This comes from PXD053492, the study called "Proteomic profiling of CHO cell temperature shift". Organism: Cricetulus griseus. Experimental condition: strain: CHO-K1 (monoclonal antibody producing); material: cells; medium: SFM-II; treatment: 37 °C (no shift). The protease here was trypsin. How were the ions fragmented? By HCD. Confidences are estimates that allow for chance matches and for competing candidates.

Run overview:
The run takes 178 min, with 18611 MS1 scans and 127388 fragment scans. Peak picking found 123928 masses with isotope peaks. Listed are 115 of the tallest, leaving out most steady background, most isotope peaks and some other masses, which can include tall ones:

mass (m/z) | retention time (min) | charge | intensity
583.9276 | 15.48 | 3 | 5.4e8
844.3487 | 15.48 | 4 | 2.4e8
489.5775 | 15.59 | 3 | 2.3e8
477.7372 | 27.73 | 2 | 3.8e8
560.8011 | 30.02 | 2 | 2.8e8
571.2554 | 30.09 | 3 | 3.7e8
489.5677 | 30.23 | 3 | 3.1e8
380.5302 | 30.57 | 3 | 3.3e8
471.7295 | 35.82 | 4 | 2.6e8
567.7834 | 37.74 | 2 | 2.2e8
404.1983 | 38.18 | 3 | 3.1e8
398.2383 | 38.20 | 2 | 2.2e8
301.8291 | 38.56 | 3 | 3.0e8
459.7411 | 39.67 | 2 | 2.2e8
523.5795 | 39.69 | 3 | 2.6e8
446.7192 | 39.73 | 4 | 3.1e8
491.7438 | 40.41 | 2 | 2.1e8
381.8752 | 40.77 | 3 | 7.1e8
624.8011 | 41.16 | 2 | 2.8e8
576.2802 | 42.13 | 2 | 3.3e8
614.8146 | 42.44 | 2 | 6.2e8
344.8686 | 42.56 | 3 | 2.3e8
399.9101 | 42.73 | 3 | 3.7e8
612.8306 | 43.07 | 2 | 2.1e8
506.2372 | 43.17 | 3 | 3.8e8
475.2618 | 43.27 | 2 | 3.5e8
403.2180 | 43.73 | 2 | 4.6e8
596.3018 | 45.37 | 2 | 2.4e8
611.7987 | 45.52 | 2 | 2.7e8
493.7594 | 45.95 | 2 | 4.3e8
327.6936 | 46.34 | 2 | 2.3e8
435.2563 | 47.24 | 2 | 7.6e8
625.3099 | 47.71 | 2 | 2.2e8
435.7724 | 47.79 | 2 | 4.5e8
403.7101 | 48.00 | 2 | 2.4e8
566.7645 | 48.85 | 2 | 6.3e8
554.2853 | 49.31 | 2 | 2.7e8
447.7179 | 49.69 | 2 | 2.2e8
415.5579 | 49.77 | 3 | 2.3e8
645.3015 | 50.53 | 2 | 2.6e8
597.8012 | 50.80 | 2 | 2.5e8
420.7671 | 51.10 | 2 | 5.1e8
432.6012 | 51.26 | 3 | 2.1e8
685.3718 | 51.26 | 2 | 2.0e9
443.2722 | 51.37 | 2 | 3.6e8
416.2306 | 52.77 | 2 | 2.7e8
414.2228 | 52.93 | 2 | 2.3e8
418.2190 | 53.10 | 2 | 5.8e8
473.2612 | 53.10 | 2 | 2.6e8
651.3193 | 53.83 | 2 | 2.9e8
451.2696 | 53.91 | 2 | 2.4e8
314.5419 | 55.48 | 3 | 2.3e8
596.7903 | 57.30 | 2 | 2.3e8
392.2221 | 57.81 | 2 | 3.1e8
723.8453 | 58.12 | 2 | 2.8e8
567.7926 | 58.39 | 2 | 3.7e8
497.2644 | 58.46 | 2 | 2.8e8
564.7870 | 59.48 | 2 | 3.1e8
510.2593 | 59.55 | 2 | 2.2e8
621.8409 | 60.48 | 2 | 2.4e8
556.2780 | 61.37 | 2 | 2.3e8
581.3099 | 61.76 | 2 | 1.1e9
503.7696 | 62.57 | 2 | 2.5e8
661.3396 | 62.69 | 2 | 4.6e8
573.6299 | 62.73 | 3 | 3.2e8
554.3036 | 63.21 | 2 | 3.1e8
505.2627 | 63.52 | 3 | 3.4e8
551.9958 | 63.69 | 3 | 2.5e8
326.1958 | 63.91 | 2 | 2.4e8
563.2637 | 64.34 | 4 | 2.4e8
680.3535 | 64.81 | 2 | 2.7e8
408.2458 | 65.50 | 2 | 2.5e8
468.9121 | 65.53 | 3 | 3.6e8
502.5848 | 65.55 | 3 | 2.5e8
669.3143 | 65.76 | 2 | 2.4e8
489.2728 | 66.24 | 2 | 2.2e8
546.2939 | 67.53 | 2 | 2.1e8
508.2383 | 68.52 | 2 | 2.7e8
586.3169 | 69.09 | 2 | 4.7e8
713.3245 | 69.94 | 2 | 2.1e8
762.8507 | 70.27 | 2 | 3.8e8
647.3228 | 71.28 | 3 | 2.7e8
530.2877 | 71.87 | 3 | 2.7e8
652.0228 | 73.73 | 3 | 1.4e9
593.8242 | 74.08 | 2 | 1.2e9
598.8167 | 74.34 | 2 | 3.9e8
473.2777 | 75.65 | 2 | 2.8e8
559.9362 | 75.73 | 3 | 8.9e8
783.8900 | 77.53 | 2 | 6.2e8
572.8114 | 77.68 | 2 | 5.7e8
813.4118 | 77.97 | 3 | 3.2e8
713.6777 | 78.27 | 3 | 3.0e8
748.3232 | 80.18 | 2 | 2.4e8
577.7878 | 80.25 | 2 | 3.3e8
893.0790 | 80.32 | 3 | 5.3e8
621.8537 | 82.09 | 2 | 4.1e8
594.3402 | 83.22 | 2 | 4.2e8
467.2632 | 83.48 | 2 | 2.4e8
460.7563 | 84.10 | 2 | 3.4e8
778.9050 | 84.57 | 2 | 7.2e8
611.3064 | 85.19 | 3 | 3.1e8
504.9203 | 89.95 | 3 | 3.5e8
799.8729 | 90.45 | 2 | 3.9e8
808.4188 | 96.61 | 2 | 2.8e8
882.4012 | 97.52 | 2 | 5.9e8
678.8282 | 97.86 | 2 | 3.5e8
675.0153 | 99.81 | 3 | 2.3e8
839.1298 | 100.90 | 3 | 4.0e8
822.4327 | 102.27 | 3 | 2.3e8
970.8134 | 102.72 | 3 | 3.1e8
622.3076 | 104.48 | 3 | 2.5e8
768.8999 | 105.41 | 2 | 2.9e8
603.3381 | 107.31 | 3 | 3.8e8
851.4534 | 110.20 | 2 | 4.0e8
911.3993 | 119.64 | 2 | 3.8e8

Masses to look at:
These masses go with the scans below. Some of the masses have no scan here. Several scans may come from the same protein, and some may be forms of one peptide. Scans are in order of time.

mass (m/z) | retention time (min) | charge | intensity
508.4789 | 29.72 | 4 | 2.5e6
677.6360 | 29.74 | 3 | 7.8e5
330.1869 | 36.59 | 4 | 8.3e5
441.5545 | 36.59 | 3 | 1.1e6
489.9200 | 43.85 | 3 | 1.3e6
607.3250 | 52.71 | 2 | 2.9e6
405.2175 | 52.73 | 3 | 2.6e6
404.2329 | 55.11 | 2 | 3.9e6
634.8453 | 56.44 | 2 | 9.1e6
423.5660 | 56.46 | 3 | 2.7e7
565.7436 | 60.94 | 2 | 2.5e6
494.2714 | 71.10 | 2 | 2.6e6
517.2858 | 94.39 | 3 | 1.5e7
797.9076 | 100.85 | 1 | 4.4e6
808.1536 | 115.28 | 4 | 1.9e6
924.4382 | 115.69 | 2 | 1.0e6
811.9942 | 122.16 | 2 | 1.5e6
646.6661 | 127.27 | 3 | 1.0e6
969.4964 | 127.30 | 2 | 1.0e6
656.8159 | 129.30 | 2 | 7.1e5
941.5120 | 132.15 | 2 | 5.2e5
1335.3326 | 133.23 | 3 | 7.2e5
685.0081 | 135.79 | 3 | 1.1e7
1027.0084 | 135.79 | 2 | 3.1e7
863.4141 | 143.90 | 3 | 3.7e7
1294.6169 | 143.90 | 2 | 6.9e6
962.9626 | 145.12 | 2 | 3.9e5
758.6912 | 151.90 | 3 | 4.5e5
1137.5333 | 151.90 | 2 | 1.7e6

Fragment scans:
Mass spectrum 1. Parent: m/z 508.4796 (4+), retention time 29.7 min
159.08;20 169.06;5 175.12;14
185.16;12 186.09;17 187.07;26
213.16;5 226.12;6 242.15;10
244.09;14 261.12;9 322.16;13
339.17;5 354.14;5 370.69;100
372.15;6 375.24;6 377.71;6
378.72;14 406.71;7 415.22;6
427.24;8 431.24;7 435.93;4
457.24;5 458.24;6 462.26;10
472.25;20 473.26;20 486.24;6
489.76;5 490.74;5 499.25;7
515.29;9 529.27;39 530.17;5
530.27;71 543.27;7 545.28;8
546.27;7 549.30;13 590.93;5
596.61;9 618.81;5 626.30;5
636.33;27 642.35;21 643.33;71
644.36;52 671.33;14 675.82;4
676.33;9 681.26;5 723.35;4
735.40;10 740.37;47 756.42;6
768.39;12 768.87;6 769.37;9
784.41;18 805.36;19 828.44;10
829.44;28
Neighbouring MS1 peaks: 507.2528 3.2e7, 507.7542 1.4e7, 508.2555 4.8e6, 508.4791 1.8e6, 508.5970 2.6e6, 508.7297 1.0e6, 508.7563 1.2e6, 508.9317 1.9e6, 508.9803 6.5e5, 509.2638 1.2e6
Rank 1: DQNHGENEEDKVSSSSLR (confidence 90%)
From: Bifunctional coenzyme A synthase (Coasy, G3HLX5)
Identified fragments: 175.12 (y1); 244.09 (b2); 375.24 (y3); 462.26 (y4); 489.76 (y9^2); 545.28 (y10-H2O^2); 549.30 (y5); 596.61 (y16^3); 618.81 (y11^2); 636.33 (y6); 675.82 (y12^2); 681.26 (b6); 735.40 (y7); 768.87 (y14^2); 769.37 (y14^2+i)

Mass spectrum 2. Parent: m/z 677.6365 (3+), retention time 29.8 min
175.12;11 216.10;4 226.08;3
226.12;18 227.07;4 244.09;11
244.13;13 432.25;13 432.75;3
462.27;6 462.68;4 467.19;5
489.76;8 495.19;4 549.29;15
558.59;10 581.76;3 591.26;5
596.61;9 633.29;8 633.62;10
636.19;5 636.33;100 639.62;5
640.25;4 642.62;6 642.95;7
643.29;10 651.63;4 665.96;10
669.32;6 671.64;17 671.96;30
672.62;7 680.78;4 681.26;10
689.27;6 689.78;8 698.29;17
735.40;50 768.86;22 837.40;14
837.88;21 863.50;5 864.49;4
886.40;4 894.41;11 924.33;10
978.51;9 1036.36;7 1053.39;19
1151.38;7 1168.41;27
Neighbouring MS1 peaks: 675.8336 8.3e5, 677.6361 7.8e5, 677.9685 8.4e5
Same neutral mass as scan 1, at another charge and at about the same time. The peaks in common include that scan's y1, y4, y5, y6, y7, y9^2, y14^2 and y16^3.
Rank 1: DQNHGENEEDKVSSSSLR (confidence 99%)
From: Bifunctional coenzyme A synthase (Coasy, G3HLX5)
Identified fragments: 175.12 (y1); 216.10 (a2); 226.08 (b2-H2O); 227.07 (b2-NH3); 244.09 (b2); 244.13 (internal DK); 432.25 (y8^2); 462.27 (y4); 462.68 (b8^2); 489.76 (y9^2); 495.19 (b4); 549.29 (y5); 558.59 (y15^3); 596.61 (y16^3); 636.33 (y6); 640.25 (b11-NH3^2); 671.64 (parent-H2O^3); 671.96 (parent-NH3^3); 681.26 (b6); 689.27 (b12-H2O^2); 689.78 (b12-NH3^2); 698.29 (b12^2); 735.40 (y7); 768.86 (y14^2); 837.40 (y15^2); 863.50 (y8); 894.41 (y16^2); 924.33 (b8); 978.51 (y9); 1036.36 (b9-NH3); 1053.39 (b9); 1151.38 (b10-NH3); 1168.41 (b10)

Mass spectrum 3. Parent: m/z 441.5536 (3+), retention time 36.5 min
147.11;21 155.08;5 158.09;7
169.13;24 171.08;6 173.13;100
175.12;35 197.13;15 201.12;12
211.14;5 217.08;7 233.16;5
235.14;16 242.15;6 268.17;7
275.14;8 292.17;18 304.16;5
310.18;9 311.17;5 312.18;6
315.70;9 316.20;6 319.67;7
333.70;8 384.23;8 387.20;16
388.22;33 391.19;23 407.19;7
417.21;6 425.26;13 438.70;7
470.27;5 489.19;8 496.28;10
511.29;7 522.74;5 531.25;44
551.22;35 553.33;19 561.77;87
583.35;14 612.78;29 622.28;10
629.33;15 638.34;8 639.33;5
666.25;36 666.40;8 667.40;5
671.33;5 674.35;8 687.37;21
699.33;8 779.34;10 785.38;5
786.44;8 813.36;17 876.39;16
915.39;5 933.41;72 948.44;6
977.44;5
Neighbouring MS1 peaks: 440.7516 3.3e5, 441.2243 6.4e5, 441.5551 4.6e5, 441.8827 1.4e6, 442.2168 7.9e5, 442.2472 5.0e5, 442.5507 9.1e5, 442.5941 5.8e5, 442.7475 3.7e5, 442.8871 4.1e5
Rank 1: SIGC[Carbamidomethyl]DRPINYK (confidence 90%)
From: 15-oxoprostaglandin 13-reductase (Ptgr3, A0A8C2N5X5)
Identified fragments: 147.11 (y1); 173.13 (a2); 201.12 (b2); 292.17 (y2-H2O); 310.18 (y2); 407.19 (y3-NH3); 489.19 (internal GC[Carbamidomethyl]DR); 561.77 (y9^2)

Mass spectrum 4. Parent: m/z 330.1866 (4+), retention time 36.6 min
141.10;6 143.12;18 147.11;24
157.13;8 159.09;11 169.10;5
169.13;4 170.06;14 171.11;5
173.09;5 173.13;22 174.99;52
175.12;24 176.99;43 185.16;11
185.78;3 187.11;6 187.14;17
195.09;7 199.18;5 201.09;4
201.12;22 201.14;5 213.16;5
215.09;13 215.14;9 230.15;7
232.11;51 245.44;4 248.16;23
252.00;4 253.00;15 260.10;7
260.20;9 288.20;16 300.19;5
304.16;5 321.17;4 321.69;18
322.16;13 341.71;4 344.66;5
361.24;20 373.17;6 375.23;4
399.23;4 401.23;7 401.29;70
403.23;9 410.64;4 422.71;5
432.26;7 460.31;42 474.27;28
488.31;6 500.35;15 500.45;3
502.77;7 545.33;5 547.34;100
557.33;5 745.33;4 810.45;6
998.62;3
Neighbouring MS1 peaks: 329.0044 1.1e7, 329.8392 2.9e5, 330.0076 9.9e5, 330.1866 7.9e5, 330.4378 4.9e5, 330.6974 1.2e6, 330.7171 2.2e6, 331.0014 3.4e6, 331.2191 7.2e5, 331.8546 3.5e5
Rank 1: TLVGHALHNDLK (confidence 90%)
From: RNA exonuclease 4 (A0A8C2LZG7)
Identified fragments: 147.11 (y1); 187.14 (a2); 215.14 (b2); 260.20 (y2); 375.23 (y3); 474.27 (y8^2); 502.77 (y9^2); 810.45 (y7)

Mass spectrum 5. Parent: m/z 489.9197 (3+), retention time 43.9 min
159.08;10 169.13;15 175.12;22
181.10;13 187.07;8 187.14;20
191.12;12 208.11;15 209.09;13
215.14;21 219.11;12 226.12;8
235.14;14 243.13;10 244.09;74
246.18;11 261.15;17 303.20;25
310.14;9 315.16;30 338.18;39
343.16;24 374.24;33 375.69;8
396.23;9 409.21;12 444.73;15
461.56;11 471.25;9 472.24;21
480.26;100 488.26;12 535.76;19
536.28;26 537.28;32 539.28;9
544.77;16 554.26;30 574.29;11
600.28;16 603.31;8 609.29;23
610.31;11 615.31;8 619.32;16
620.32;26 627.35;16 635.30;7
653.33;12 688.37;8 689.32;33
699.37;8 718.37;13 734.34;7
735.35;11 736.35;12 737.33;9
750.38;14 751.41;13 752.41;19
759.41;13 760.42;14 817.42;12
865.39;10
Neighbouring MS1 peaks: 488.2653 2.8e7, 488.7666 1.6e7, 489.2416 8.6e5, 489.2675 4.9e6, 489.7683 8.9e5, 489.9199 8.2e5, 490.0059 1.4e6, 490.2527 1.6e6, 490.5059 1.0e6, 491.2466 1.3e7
Rank 1: YVKPTEPVTDYR (confidence 99%)
From: RNA exonuclease 4 (A0A8C2LZG7)
Identified fragments: 175.12 (y1); 235.14 (a2); 338.18 (y2); 375.69 (y6^2); 554.26 (y4); 603.31 (y10^2); 653.33 (y5); 718.37 (b6); 750.38 (y6)
Apparently also in the isolation window: LKEQQLEEAAKDQEAAR, 4+, precursor 490.00. Ions: 574.29 (y5); 627.35 (b5); 689.32 (y6); 817.42 (y7)

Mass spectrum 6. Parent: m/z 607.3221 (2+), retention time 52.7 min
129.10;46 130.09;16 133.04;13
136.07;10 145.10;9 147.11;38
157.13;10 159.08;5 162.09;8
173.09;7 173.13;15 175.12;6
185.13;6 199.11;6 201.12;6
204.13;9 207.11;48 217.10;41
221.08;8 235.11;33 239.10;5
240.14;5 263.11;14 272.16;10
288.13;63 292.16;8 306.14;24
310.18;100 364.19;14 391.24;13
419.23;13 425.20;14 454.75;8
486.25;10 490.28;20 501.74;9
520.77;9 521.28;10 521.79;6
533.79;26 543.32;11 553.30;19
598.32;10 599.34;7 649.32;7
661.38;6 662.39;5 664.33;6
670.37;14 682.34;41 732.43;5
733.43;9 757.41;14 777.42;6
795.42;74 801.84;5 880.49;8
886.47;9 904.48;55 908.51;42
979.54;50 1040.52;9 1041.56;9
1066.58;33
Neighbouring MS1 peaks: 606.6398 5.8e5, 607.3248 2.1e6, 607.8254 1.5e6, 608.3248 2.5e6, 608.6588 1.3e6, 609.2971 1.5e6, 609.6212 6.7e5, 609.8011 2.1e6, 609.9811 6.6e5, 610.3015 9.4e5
Rank 1: FSALLEKDYK (confidence 99%)
From: Alpha-1,4 glucan phosphorylase (Pygb, A0A3L7HE11)
Identified fragments: 129.10 (y1-H2O); 130.09 (y1-NH3); 136.07 (imm Y); 147.11 (y1); 157.13 (internal AL-CO); 159.08 (internal SA); 185.13 (internal AL); 207.11 (a2); 217.10 (b2-H2O); 235.11 (b2); 272.16 (internal SAL); 288.13 (b3-H2O); 292.16 (y2-H2O); 306.14 (b3); 310.18 (y2); 391.24 (a4); 419.23 (b4); 425.20 (y3); 454.75 (y7^2); 486.25 (internal LEKD); 490.28 (y8^2); 533.79 (y9^2); 553.30 (y4); 598.32 (parent-H2O^2); 664.33 (y5-H2O); 682.34 (y5); 777.42 (y6-H2O); 795.42 (y6); 886.47 (b8-H2O); 904.48 (b8); 908.51 (y7); 979.54 (y8); 1066.58 (y9)

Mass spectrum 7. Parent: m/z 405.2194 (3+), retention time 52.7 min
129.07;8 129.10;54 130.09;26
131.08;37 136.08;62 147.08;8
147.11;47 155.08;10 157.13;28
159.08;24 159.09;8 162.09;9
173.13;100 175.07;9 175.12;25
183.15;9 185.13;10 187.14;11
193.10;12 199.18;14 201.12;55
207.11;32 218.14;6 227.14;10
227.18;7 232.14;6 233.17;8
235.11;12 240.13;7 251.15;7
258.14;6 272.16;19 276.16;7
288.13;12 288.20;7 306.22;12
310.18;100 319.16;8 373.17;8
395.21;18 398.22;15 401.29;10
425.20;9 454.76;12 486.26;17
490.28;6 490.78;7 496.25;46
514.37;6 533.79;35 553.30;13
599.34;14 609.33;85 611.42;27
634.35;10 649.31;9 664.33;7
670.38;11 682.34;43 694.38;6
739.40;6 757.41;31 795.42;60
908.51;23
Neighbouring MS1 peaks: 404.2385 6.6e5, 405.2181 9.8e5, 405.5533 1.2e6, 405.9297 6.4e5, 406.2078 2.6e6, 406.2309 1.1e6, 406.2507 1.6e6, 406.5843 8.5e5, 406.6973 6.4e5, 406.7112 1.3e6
The same neutral mass as scan 6, at another charge and at about the same time. Shared peaks include scan 6's y3, y4, y5, y6, y7, y7^2, y8^2 and y9^2.
Rank 1: FSALLEKDYK (confidence 99%)
From: Alpha-1,4 glucan phosphorylase (Pygb, A0A3L7HE11)
Identified fragments: 129.10 (y1-H2O); 130.09 (y1-NH3); 136.08 (imm Y); 147.08 (y2-NH3^2); 147.11 (y1); 207.11 (a2); 235.11 (b2); 272.16 (internal SAL); 288.13 (b3-H2O); 310.18 (y2); 398.22 (y6^2); 425.20 (y3); 454.76 (y7^2); 486.26 (internal LEKD); 490.28 (y8^2); 490.78 (y8^2+i); 533.79 (y9^2); 553.30 (y4); 664.33 (y5-H2O); 682.34 (y5); 795.42 (y6); 908.51 (y7)

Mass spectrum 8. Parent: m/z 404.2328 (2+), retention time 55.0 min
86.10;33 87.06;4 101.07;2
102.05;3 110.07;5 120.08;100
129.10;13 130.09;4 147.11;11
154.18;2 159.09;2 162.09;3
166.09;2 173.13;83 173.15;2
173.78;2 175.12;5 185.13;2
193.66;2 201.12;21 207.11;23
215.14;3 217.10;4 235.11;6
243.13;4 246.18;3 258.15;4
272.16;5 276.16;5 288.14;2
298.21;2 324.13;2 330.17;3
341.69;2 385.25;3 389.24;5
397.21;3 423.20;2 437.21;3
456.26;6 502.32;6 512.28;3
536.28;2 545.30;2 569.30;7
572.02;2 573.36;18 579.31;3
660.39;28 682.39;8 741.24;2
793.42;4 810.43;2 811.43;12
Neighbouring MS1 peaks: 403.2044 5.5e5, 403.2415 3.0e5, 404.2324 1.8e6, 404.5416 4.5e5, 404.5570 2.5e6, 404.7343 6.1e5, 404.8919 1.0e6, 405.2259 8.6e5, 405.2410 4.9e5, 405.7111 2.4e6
Against scan 6, the neutral mass is about 406.18 Da lighter. Recurring here: that scan's b2 and y1. Shifted by that mass: scan 6's y5 to 276.16 (y2 here), y6 to 389.24 (y3 here), y7 to 502.32 (y4 here), y8 to 573.36 (y5 here), y9 to 660.39 (y6 here).
Rank 1: FSALLEK (confidence 99%)
From: Alpha-1,4 glucan phosphorylase (Pygb, A0A3L7HE11)
Identified fragments: 86.10 (imm L/I); 102.05 (imm E); 120.08 (imm F); 129.10 (y1-H2O); 130.09 (y1-NH3); 147.11 (y1); 185.13 (internal AL); 207.11 (a2); 215.14 (internal LE-CO); 217.10 (b2-H2O); 235.11 (b2); 243.13 (internal LE); 258.15 (y2-H2O); 272.16 (internal SAL); 276.16 (y2); 288.14 (b3-H2O); 298.21 (internal ALL); 385.25 (internal SALL); 389.24 (y3); 502.32 (y4); 573.36 (y5); 660.39 (y6)

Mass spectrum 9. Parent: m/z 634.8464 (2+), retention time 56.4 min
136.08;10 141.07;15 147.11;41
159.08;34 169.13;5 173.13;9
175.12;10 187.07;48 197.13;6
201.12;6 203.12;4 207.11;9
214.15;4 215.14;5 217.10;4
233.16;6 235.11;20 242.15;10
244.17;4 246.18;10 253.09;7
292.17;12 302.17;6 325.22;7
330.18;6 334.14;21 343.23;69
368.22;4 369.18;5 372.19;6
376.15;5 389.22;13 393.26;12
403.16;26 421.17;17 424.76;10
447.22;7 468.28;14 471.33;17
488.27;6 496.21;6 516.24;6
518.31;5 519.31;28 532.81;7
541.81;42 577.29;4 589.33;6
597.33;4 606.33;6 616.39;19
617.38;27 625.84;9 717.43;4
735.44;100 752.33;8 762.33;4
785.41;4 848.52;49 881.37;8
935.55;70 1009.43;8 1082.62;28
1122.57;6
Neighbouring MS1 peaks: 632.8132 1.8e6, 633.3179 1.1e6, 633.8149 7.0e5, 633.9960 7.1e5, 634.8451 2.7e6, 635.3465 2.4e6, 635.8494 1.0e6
Rank 1: GEFSITYKPVK (confidence 99%)
From: 40S ribosomal protein S15 (Rps15, A0A8C2LFJ8)
Identified fragments: 136.08 (imm Y); 147.11 (y1); 159.08 (a2); 169.13 (internal PV-CO); 173.13 (internal SI-CO); 187.07 (b2); 197.13 (internal PV); 201.12 (internal SI); 207.11 (internal FS-CO); 215.14 (internal IT); 217.10 (internal FS-H2O); 235.11 (internal FS); 246.18 (y2); 292.17 (internal YK); 302.17 (internal SIT); 325.22 (y3-H2O); 334.14 (b3); 343.23 (y3); 368.22 (y6^2); 389.22 (internal YKP); 403.16 (b4-H2O); 421.17 (b4); 424.76 (y7^2); 468.28 (y8^2); 471.33 (y4); 532.81 (y9-H2O^2); 541.81 (y9^2); 597.33 (y10-H2O^2); 606.33 (y10^2); 625.84 (parent-H2O^2); 717.43 (y6-H2O); 735.44 (y6); 848.52 (y7); 935.55 (y8); 1082.62 (y9); 1122.57 (b10)

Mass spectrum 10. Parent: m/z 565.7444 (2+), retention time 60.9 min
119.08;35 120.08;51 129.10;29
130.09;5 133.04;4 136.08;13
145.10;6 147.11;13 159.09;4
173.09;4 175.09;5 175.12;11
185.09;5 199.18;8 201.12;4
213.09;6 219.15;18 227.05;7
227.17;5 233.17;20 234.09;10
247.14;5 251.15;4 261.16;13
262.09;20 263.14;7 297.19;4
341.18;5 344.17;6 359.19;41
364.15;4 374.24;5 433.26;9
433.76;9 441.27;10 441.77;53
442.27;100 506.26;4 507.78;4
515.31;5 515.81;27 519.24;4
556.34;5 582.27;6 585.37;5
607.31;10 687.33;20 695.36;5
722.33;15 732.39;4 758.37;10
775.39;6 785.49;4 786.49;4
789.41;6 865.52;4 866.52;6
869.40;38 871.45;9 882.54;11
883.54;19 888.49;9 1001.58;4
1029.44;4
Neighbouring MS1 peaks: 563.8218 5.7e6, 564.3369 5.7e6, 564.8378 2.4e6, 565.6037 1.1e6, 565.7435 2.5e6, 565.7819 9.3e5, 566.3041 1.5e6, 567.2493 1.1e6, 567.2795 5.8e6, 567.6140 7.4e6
Rank 1: TC[Carbamidomethyl]FDTFPDK (confidence 99%)
From: Alpha-1,4 glucan phosphorylase (Pygb, A0A3L7HE11)
Identified fragments: 120.08 (imm F); 129.10 (y1-H2O); 130.09 (y1-NH3); 133.04 (imm C(cam)); 147.11 (y1); 234.09 (a2); 262.09 (b2); 341.18 (y3-H2O); 359.19 (y3); 364.15 (internal FDT); 506.26 (y4); 607.31 (y5); 722.33 (y6); 869.40 (y7); 1029.44 (y8)

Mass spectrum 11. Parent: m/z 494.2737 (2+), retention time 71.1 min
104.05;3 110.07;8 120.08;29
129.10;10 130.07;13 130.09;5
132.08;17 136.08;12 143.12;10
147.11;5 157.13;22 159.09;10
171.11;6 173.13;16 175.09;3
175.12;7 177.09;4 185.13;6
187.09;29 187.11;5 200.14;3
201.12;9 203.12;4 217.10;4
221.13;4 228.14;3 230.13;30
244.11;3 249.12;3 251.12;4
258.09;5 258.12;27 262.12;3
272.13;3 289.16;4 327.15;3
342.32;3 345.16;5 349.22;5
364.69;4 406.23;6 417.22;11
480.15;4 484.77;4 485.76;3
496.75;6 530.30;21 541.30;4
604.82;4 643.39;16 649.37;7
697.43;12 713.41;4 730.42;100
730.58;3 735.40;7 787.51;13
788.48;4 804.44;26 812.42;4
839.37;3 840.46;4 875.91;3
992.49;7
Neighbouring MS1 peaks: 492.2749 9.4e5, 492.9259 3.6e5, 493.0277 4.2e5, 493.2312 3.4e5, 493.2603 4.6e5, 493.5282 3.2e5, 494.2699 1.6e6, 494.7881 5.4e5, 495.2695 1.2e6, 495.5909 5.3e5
Rank 1: AWSLLQNR (confidence 90%)
From: Bifunctional coenzyme A synthase (Coasy, G3HLX5)
Identified fragments: 159.09 (imm W); 175.12 (y1); 230.13 (a2); 258.12 (b2); 272.13 (y2-NH3); 289.16 (y2); 327.15 (b3-H2O); 345.16 (b3); 417.22 (y3); 485.76 (parent-NH3^2); 530.30 (y4); 643.39 (y5); 730.42 (y6)

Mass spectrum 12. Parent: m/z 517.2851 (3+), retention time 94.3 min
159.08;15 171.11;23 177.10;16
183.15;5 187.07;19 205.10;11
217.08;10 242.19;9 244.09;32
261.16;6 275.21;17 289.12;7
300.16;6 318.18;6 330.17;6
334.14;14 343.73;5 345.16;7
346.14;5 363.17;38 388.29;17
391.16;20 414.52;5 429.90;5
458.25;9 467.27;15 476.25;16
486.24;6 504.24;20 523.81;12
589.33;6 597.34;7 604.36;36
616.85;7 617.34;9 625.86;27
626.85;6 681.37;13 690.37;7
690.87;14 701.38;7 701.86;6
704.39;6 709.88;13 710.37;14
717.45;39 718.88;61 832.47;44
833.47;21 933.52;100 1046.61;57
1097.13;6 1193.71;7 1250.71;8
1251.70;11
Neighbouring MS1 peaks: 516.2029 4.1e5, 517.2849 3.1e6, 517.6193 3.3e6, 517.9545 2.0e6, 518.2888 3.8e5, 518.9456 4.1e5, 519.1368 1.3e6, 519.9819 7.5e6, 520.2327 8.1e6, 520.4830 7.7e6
Rank 1: IGEGFLTDLSELKK (confidence 99%)
From: Alpha-1,4 glucan phosphorylase (Pygb, A0A3L7HE11)
Identified fragments: 159.08 (internal GE-CO); 171.11 (b2); 177.10 (internal GF-CO); 187.07 (internal GE); 205.10 (internal GF); 217.08 (internal TD); 242.19 (internal LK); 244.09 (internal GEG); 261.16 (internal FL); 275.21 (y2); 300.16 (b3); 318.18 (internal GFL); 330.17 (internal LTD); 334.14 (internal EGF); 388.29 (y3); 391.16 (internal GEGF); 467.27 (y8^2); 476.25 (a5); 486.24 (b5-H2O); 504.24 (b5); 523.81 (y9^2); 597.34 (y10^2); 604.36 (y5); 616.85 (y11-H2O^2); 625.86 (y11^2); 681.37 (y12-H2O^2); 690.37 (y12^2); 709.88 (y13-H2O^2); 710.37 (y13-NH3^2); 717.45 (y6); 718.88 (y13^2); 832.47 (y7); 933.52 (y8); 1046.61 (y9); 1250.71 (y11)

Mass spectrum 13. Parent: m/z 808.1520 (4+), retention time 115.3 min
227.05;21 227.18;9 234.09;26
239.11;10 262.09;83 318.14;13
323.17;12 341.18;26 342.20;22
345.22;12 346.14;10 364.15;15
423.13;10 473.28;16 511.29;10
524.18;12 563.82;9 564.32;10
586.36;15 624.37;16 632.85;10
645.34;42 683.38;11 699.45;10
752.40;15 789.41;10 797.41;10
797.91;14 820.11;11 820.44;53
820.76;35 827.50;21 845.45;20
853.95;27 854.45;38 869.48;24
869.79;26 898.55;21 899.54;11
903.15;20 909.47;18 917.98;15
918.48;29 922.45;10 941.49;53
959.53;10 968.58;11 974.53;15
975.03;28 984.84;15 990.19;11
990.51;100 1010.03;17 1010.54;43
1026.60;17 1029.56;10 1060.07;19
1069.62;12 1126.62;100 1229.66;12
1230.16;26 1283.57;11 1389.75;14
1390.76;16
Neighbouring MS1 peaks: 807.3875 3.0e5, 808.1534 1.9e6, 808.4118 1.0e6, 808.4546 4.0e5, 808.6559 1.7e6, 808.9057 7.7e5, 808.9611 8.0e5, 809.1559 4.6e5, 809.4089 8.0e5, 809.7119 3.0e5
Rank 1: TC[Carbamidomethyl]FDTFPDKVAIQLNDTHPALSIPELMR (confidence 90%)
From: Alpha-1,4 glucan phosphorylase (Pygb, A0A3L7HE11)
Identified fragments: 234.09 (a2); 262.09 (b2); 323.17 (y5^2); 341.18 (internal PDK); 346.14 (internal FDT-H2O); 364.15 (internal FDT); 423.13 (internal C[Carbamidomethyl]FD); 511.29 (internal PDKVA); 524.18 (b4); 563.82 (y10^2); 564.32 (y10^2+i); 645.34 (y5); 797.41 (y14^2); 797.91 (y14^2+i); 820.11 (y22^3); 845.45 (y7); 853.95 (y15^2); 854.45 (y15^2+i); 909.47 (y16-NH3^2); 917.98 (y16^2); 918.48 (y16^2+i); 974.53 (y17^2); 975.03 (y17^2+i); 1126.62 (y10); 1229.66 (y22^2); 1230.16 (y22^2+i)

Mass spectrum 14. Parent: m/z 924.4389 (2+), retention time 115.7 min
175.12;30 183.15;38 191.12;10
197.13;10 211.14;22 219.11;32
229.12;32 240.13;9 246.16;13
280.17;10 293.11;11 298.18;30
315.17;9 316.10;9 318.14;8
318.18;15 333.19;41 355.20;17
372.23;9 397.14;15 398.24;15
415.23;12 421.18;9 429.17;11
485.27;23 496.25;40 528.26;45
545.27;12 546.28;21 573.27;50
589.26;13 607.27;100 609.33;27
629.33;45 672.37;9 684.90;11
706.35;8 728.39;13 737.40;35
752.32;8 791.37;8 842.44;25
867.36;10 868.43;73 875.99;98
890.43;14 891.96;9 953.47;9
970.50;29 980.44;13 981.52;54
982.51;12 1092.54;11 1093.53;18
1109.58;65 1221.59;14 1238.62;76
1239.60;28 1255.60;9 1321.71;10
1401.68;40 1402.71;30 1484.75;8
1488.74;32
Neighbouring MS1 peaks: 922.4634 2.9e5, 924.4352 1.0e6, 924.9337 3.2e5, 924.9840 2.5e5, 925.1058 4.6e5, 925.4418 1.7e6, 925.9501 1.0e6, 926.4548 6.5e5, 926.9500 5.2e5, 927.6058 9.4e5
Rank 1: LDMSYEQLMQLYSAR (confidence 99%)
From: 40S ribosomal protein S15 (Rps15, A0A8C2LFJ8)
Identified fragments: 175.12 (y1); 229.12 (b2); 246.16 (y2); 293.11 (internal YE); 333.19 (y3); 496.25 (y4); 609.33 (y5); 737.40 (y6); 867.36 (b7); 868.43 (y7); 980.44 (b8); 981.52 (y8); 1092.54 (y9-NH3); 1109.58 (y9); 1221.59 (y10-NH3); 1238.62 (y10); 1401.68 (y11)

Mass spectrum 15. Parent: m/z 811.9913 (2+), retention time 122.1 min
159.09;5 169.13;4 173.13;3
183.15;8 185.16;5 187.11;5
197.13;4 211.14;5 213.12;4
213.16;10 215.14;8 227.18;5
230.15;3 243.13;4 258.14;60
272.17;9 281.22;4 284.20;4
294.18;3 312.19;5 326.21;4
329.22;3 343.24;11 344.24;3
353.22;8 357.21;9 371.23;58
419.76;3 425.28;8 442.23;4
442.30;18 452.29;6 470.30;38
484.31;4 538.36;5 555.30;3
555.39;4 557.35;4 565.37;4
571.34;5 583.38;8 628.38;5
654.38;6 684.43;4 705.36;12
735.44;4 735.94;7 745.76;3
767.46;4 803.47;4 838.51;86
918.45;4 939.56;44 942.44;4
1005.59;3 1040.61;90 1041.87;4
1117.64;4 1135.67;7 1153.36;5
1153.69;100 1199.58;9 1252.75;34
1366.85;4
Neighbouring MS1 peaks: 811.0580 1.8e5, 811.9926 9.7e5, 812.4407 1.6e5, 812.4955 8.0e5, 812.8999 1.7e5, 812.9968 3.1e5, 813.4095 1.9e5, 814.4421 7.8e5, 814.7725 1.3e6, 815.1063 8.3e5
Rank 1: SGLLVLTTPLATLAPR (confidence 99%)
From: Bifunctional coenzyme A synthase (Coasy, G3HLX5)
Identified fragments: 183.15 (internal PL-CO); 185.16 (internal LV-CO); 197.13 (internal LT-H2O); 211.14 (internal PL); 213.16 (internal LV); 215.14 (internal LT); 227.18 (internal LL); 230.15 (a3); 258.14 (b3); 272.17 (y2); 284.20 (internal GLL); 294.18 (internal TPL-H2O); 312.19 (internal TPL); 353.22 (b4-H2O); 357.21 (internal ATLA); 371.23 (b4); 419.76 (y8^2); 442.30 (a5); 452.29 (b5-H2O); 470.30 (b5); 565.37 (b6-H2O); 583.38 (b6); 628.38 (y6); 684.43 (b7); 767.46 (b8-H2O); 838.51 (y8); 939.56 (y9); 1040.61 (y10); 1135.67 (y11-H2O); 1153.69 (y11); 1252.75 (y12)

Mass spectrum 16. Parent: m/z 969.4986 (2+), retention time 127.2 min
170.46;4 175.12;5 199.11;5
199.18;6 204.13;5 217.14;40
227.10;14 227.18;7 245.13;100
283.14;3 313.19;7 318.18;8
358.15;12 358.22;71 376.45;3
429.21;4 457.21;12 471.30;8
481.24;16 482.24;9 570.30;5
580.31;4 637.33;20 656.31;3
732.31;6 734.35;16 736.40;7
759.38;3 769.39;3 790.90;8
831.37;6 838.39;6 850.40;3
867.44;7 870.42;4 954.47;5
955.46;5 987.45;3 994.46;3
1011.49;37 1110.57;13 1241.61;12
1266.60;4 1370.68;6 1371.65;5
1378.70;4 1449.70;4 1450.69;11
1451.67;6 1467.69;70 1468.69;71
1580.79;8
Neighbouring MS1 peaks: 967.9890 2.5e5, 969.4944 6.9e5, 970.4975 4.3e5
Rank 1: MIILPEMVGSMVGVYNGK (confidence 99%)
From: 40S ribosomal protein S15 (Rps15, A0A8C2LFJ8)
Identified fragments: 199.11 (internal PE-CO); 199.18 (internal II-CO); 204.13 (y2); 217.14 (a2); 227.10 (internal PE); 227.18 (internal II); 245.13 (b2); 318.18 (y3); 358.15 (internal PEM); 358.22 (b3); 457.21 (internal PEMV); 471.30 (b4); 481.24 (y4); 580.31 (y5); 637.33 (y6); 734.35 (y14^2); 736.40 (y7); 790.90 (y15^2); 867.44 (y8); 954.47 (y9); 994.46 (y10-NH3); 1011.49 (y10); 1110.57 (y11); 1241.61 (y12); 1449.70 (y14-H2O); 1450.69 (y14-NH3); 1467.69 (y14); 1468.69 (y14+i); 1580.79 (y15)

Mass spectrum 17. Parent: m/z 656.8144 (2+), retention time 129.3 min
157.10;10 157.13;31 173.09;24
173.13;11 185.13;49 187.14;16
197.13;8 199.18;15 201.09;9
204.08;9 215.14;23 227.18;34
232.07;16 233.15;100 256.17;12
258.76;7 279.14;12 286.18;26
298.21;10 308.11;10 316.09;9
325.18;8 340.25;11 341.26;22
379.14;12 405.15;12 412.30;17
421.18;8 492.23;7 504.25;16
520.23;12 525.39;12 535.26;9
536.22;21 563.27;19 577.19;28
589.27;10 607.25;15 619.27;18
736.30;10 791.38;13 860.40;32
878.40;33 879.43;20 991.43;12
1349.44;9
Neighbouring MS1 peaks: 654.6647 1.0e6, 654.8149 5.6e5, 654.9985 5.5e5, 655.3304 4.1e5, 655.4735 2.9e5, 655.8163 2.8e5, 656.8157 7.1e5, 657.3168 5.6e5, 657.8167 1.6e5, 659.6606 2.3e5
Rank 1: LAAC[Carbamidomethyl]FLDSMATL (confidence 99%)
From: Alpha-1,4 glucan phosphorylase (Pygb, A0A3L7HE11)
Identified fragments: 157.13 (a2); 173.09 (internal AT); 185.13 (b2); 204.08 (internal AC[Carbamidomethyl]-CO); 215.14 (y2-H2O); 232.07 (internal AC[Carbamidomethyl]); 233.15 (y2); 256.17 (b3); 286.18 (y3-H2O); 308.11 (internal C[Carbamidomethyl]F); 379.14 (internal AC[Carbamidomethyl]F); 405.15 (internal DSMA); 492.23 (internal AC[Carbamidomethyl]FL); 504.25 (y5-H2O); 536.22 (internal C[Carbamidomethyl]FLD); 563.27 (b5); 619.27 (y6-H2O); 791.38 (b7); 860.40 (b8-H2O); 878.40 (b8); 879.43 (y8-H2O); 991.43 (b9-H2O)

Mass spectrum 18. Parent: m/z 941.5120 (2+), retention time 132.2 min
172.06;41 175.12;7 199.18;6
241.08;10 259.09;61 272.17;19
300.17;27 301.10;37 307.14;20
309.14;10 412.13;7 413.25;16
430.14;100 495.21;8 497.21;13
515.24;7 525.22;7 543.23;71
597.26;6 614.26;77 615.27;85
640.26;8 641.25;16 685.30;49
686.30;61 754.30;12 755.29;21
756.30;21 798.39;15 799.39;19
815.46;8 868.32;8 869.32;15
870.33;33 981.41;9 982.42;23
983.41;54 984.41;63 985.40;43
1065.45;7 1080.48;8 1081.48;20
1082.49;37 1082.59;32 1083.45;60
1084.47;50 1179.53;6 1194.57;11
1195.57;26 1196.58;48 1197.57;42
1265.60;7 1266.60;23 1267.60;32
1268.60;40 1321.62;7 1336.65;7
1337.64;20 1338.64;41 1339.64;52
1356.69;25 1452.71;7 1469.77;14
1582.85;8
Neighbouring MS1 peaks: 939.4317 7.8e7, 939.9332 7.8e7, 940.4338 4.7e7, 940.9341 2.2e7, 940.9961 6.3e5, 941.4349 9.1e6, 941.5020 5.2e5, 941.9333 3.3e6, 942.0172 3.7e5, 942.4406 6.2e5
Rank 1: WLLLC[Carbamidomethyl]NPGLADIIVER (confidence 90%)
From: Alpha-1,4 glucan phosphorylase (Pygb, A0A3L7HE11)
Identified fragments: 175.12 (y1); 272.17 (a2); 300.17 (b2); 413.25 (b3); 815.46 (y7); 1356.69 (y12); 1469.77 (y13); 1582.85 (y14)

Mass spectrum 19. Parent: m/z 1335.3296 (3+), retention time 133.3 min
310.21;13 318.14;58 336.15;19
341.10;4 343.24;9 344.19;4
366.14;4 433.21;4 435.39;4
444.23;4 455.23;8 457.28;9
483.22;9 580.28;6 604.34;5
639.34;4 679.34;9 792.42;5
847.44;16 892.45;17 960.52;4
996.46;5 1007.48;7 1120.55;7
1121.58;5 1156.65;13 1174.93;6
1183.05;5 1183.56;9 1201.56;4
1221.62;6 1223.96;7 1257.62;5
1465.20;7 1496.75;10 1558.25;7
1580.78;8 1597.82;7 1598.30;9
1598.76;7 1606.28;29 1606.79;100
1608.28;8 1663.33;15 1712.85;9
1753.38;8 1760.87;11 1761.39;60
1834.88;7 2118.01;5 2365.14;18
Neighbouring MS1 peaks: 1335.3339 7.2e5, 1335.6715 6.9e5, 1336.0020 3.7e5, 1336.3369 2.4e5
Rank 1: STFFPVLPSVQN[Deamidated]LAHPPEVVMTDFQTLDGSQYNPVK (confidence 50%); alternatively STFFPVLPSVQ[Deamidated]NLAHPPEVVMTDFQTLDGSQYNPVK (confidence 30%); alternatively anything else (confidence 20%)
Localization is not certain.
From: Bifunctional coenzyme A synthase (Coasy, G3HLX5), if the peptide is right
Identified fragments (best match): 310.21 (internal PVL); 318.14 (b3-H2O); 336.15 (b3); 343.24 (y3); 344.19 (internal FPV); 455.23 (a4); 457.28 (y4); 483.22 (b4); 580.28 (b5); 679.34 (b6); 792.42 (b7); 892.45 (y8); 1007.48 (y9); 1120.55 (y10); 1183.05 (y21^2); 1183.56 (y21^2+i); 1221.62 (y11); 1465.20 (y26^2); 1496.75 (y13); 1558.25 (y28^2); 1598.30 (y29-NH3^2); 1606.79 (y29^2); 1663.33 (y30^2); 1712.85 (y15); 1761.39 (y32^2); 1834.88 (y33^2); 2365.14 (y21)

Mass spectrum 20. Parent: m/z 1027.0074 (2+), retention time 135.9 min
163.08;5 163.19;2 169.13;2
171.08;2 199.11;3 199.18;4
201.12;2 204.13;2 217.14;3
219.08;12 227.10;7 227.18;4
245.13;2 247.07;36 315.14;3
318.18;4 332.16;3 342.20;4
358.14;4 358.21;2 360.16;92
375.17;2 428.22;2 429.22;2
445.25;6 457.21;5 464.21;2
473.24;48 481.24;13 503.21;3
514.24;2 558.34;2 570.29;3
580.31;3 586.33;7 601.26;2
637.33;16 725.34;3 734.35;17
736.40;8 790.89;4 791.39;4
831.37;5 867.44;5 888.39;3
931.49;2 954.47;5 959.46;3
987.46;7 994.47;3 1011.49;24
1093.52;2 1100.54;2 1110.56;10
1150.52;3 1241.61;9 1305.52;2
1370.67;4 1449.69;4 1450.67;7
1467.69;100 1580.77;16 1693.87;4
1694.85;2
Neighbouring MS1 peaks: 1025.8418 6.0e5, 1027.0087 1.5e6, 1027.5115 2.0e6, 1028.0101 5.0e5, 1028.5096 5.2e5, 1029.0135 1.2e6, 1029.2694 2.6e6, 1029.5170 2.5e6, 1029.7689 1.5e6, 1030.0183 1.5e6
Compared with scan 16, this peptide measures about 115.02 Da heavier. Shared peaks include that scan's y9, y10, y11, y12, y14, y14^2, y15 and y15^2. Moved by the same mass: that scan's b2 to 360.16 (b3 here), b3 to 473.24 (b4 here), b4 to 586.33 (b5 here).
Rank 1: DMIILPEMVGSMVGVYNGK (confidence 99%)
From: 40S ribosomal protein S15 (Rps15, A0A8C2LFJ8)
Identified fragments: 199.11 (internal PE-CO); 199.18 (internal II-CO); 204.13 (y2); 217.14 (internal MI-CO); 219.08 (a2); 227.10 (internal PE); 227.18 (internal II); 245.13 (internal MI); 247.07 (b2); 318.18 (y3); 332.16 (a3); 358.14 (internal PEM); 358.21 (internal MII); 360.16 (b3); 375.17 (internal MVGS); 457.21 (internal PEMV); 464.21 (y4-NH3); 473.24 (b4); 481.24 (y4); 558.34 (a5); 580.31 (y5); 586.33 (b5); 601.26 (internal PEMVGS); 637.33 (y6); 725.34 (y14-H2O^2); 734.35 (y14^2); 736.40 (y7); 790.89 (y15^2); 791.39 (y15^2+i); 867.44 (y8); 954.47 (y9); 994.47 (y10-NH3); 1011.49 (y10); 1110.56 (y11); 1241.61 (y12); 1449.69 (y14-H2O); 1450.67 (y14-NH3); 1467.69 (y14); 1580.77 (y15); 1693.87 (y16)

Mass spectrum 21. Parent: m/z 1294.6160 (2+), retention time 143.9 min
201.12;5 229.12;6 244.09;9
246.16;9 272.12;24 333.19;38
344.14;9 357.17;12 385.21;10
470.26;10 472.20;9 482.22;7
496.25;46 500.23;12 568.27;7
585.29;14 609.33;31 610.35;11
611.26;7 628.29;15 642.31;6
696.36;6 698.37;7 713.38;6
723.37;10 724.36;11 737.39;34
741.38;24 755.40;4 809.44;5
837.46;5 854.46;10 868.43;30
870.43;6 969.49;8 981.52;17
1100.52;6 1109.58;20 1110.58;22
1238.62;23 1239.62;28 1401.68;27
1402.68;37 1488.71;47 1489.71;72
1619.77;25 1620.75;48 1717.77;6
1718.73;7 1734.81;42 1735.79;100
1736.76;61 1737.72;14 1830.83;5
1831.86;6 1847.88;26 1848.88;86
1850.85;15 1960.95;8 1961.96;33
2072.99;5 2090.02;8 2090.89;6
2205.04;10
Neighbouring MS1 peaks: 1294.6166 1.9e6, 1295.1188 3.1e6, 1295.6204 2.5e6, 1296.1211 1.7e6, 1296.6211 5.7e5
Compared with scan 14, this peptide measures about 740.35 Da heavier. The peaks in common include that scan's y4, y5, y6, y7, y8, y9, y10 and y11. Shifted by that mass: that scan's b2 to 969.49 (b9 here).
Rank 1: GVDLDQLLDMSYEQLMQLYSAR (confidence 99%)
From: 40S ribosomal protein S15 (Rps15, A0A8C2LFJ8)
Identified fragments: 201.12 (internal DL-CO); 229.12 (internal DL); 244.09 (internal DQ); 246.16 (y2); 272.12 (b3); 333.19 (y3); 344.14 (internal DLD); 385.21 (b4); 470.26 (internal LDQL); 472.20 (internal DLDQ); 482.22 (b5-H2O); 496.25 (y4); 500.23 (b5); 609.33 (y5); 628.29 (b6); 723.37 (b7-H2O); 724.36 (b7-NH3); 737.39 (y6); 741.38 (b7); 854.46 (b8); 868.43 (y7); 969.49 (b9); 981.52 (y8); 1100.52 (b10); 1109.58 (y9); 1110.58 (y9+i); 1238.62 (y10); 1239.62 (y10+i); 1401.68 (y11); 1402.68 (y11+i); 1488.71 (y12); 1489.71 (y12+i); 1619.77 (y13); 1717.77 (y14-NH3); 1830.83 (y15-NH3); 1847.88 (y15); 1960.95 (y16)

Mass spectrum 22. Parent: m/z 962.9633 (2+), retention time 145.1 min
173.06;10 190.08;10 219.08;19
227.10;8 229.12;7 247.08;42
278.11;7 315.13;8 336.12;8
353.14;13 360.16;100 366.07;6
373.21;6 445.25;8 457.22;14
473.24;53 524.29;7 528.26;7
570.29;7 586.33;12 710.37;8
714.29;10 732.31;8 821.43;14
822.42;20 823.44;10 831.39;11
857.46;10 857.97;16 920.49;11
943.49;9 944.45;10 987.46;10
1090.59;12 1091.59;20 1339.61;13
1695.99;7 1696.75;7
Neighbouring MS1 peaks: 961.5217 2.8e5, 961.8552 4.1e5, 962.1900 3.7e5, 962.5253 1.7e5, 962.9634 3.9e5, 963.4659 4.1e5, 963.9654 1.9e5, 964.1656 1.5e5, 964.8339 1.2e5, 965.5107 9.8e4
Relative to scan 20, the neutral mass is about 128.09 Da lighter. Recurring here: scan 20's b2, b3, b4 and b5. Shifted by that mass: scan 20's y3 to 190.08 (y2 here), y4 to 353.14 (y3 here), y14 to 1339.61 (y13 here).
Rank 1: DMIILPEMVGSMVGVYNG (confidence 90%)
From: 40S ribosomal protein S15 (Rps15, A0A8C2LFJ8)
Identified fragments: 173.06 (y2-NH3); 190.08 (y2); 219.08 (a2); 227.10 (internal PE); 247.08 (b2); 278.11 (internal YN); 336.12 (y3-NH3); 353.14 (y3); 360.16 (b3); 473.24 (b4); 586.33 (b5); 1339.61 (y13)

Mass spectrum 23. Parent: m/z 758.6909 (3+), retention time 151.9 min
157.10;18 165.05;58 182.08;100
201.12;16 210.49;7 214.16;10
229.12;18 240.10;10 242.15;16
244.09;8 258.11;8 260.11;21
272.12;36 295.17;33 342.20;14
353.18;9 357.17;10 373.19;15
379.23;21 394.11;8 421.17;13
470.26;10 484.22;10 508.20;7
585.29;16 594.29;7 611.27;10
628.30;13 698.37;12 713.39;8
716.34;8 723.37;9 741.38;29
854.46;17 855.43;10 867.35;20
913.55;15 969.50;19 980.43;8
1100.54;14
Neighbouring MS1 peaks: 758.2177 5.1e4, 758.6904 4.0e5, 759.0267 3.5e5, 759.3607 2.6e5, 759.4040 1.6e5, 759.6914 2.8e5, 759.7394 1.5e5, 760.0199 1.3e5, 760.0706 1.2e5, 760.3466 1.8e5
Relative to scan 21, the neutral mass is about 314.17 Da lighter. Shared peaks include scan 21's b3, b6, b7, b8, b9 and b10. Shifted by that mass: that scan's y4 to 182.08 (y1 here), y5 to 295.17 (y2 here).
Rank 1: GVDLDQLLDMSYEQLMQLY (confidence 99%)
From: 40S ribosomal protein S15 (Rps15, A0A8C2LFJ8)
Identified fragments: 157.10 (b2); 182.08 (y1); 201.12 (internal DL-CO); 214.16 (internal QL-CO); 229.12 (internal DL); 240.10 (internal EQ-H2O); 242.15 (internal QL); 244.09 (internal DQ); 258.11 (internal EQ); 260.11 (internal MQ); 272.12 (b3); 295.17 (y2); 342.20 (internal LLD); 373.19 (internal QLM); 421.17 (internal YEQ); 470.26 (internal LDQL); 508.20 (internal SYEQ); 611.27 (b6-NH3); 628.30 (b6); 723.37 (b7-H2O); 741.38 (b7); 854.46 (b8); 969.50 (b9); 1100.54 (b10)

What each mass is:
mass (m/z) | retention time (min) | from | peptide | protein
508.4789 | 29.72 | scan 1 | DQNHGENEEDKVSSSSLR | Coasy
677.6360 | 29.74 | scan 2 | DQNHGENEEDKVSSSSLR | Coasy
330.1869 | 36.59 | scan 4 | TLVGHALHNDLK | RNA exonuclease 4 (A0A8C2LZG7)
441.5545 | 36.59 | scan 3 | SIGC[Carbamidomethyl]DRPINYK | Ptgr3
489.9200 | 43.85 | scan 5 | YVKPTEPVTDYR | RNA exonuclease 4 (A0A8C2LZG7)
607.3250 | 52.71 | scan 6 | FSALLEKDYK | Pygb
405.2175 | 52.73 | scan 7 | FSALLEKDYK | Pygb
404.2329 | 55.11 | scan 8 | FSALLEK | Pygb
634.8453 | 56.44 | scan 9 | GEFSITYKPVK | Rps15
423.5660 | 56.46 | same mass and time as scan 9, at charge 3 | GEFSITYKPVK | Rps15
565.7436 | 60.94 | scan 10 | TC[Carbamidomethyl]FDTFPDK | Pygb
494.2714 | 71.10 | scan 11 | AWSLLQNR | Coasy
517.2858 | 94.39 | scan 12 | IGEGFLTDLSELKK | Pygb
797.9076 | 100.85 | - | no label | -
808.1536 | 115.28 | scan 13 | TC[Carbamidomethyl]FDTFPDKVAIQLNDTHPALSIPELMR | Pygb
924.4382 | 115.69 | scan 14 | LDMSYEQLMQLYSAR | Rps15
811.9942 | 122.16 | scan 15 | SGLLVLTTPLATLAPR | Coasy
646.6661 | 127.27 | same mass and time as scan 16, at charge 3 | MIILPEMVGSMVGVYNGK | Rps15
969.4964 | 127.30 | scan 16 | MIILPEMVGSMVGVYNGK | Rps15
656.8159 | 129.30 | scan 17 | LAAC[Carbamidomethyl]FLDSMATL | Pygb
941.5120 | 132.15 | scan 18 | WLLLC[Carbamidomethyl]NPGLADIIVER | Pygb
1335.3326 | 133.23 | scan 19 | STFFPVLPSVQN[Deamidated]LAHPPEVVMTDFQTLDGSQYNPVK (uncertain) | Coasy, if the peptide is right
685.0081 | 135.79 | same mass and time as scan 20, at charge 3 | DMIILPEMVGSMVGVYNGK | Rps15
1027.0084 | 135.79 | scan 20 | DMIILPEMVGSMVGVYNGK | Rps15
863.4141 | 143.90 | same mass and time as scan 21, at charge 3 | GVDLDQLLDMSYEQLMQLYSAR | Rps15
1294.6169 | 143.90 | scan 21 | GVDLDQLLDMSYEQLMQLYSAR | Rps15
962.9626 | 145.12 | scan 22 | DMIILPEMVGSMVGVYNG | Rps15
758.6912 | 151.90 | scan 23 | GVDLDQLLDMSYEQLMQLY | Rps15
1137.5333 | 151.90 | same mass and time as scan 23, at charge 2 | GVDLDQLLDMSYEQLMQLY | Rps15

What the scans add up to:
- Scans 1, 2, 11 and 15: 3 peptides of Bifunctional coenzyme A synthase (Coasy, G3HLX5). These scans cover residues 6-21, 319-336 and 547-554 of its 563 residues. Scan 19 may belong here too.
- Scans 4 and 5: 2 peptides of RNA exonuclease 4 (A0A8C2LZG7). These scans cover residues 283-294 and 326-337 of its 427 residues.
- Scans 6, 7, 8, 10, 12, 13, 17 and 18: 7 peptides of Alpha-1,4 glucan phosphorylase (Pygb, A0A3L7HE11). These scans cover residues 140-151, 325-352, 492-521 and 546-555 of its 843 residues.
- Scans 9, 14, 16, 20, 21, 22 and 23: 7 peptides of 40S ribosomal protein S15 (Rps15, A0A8C2LFJ8). These scans cover residues 24-45, 87-105 and 122-132 of its 150 residues.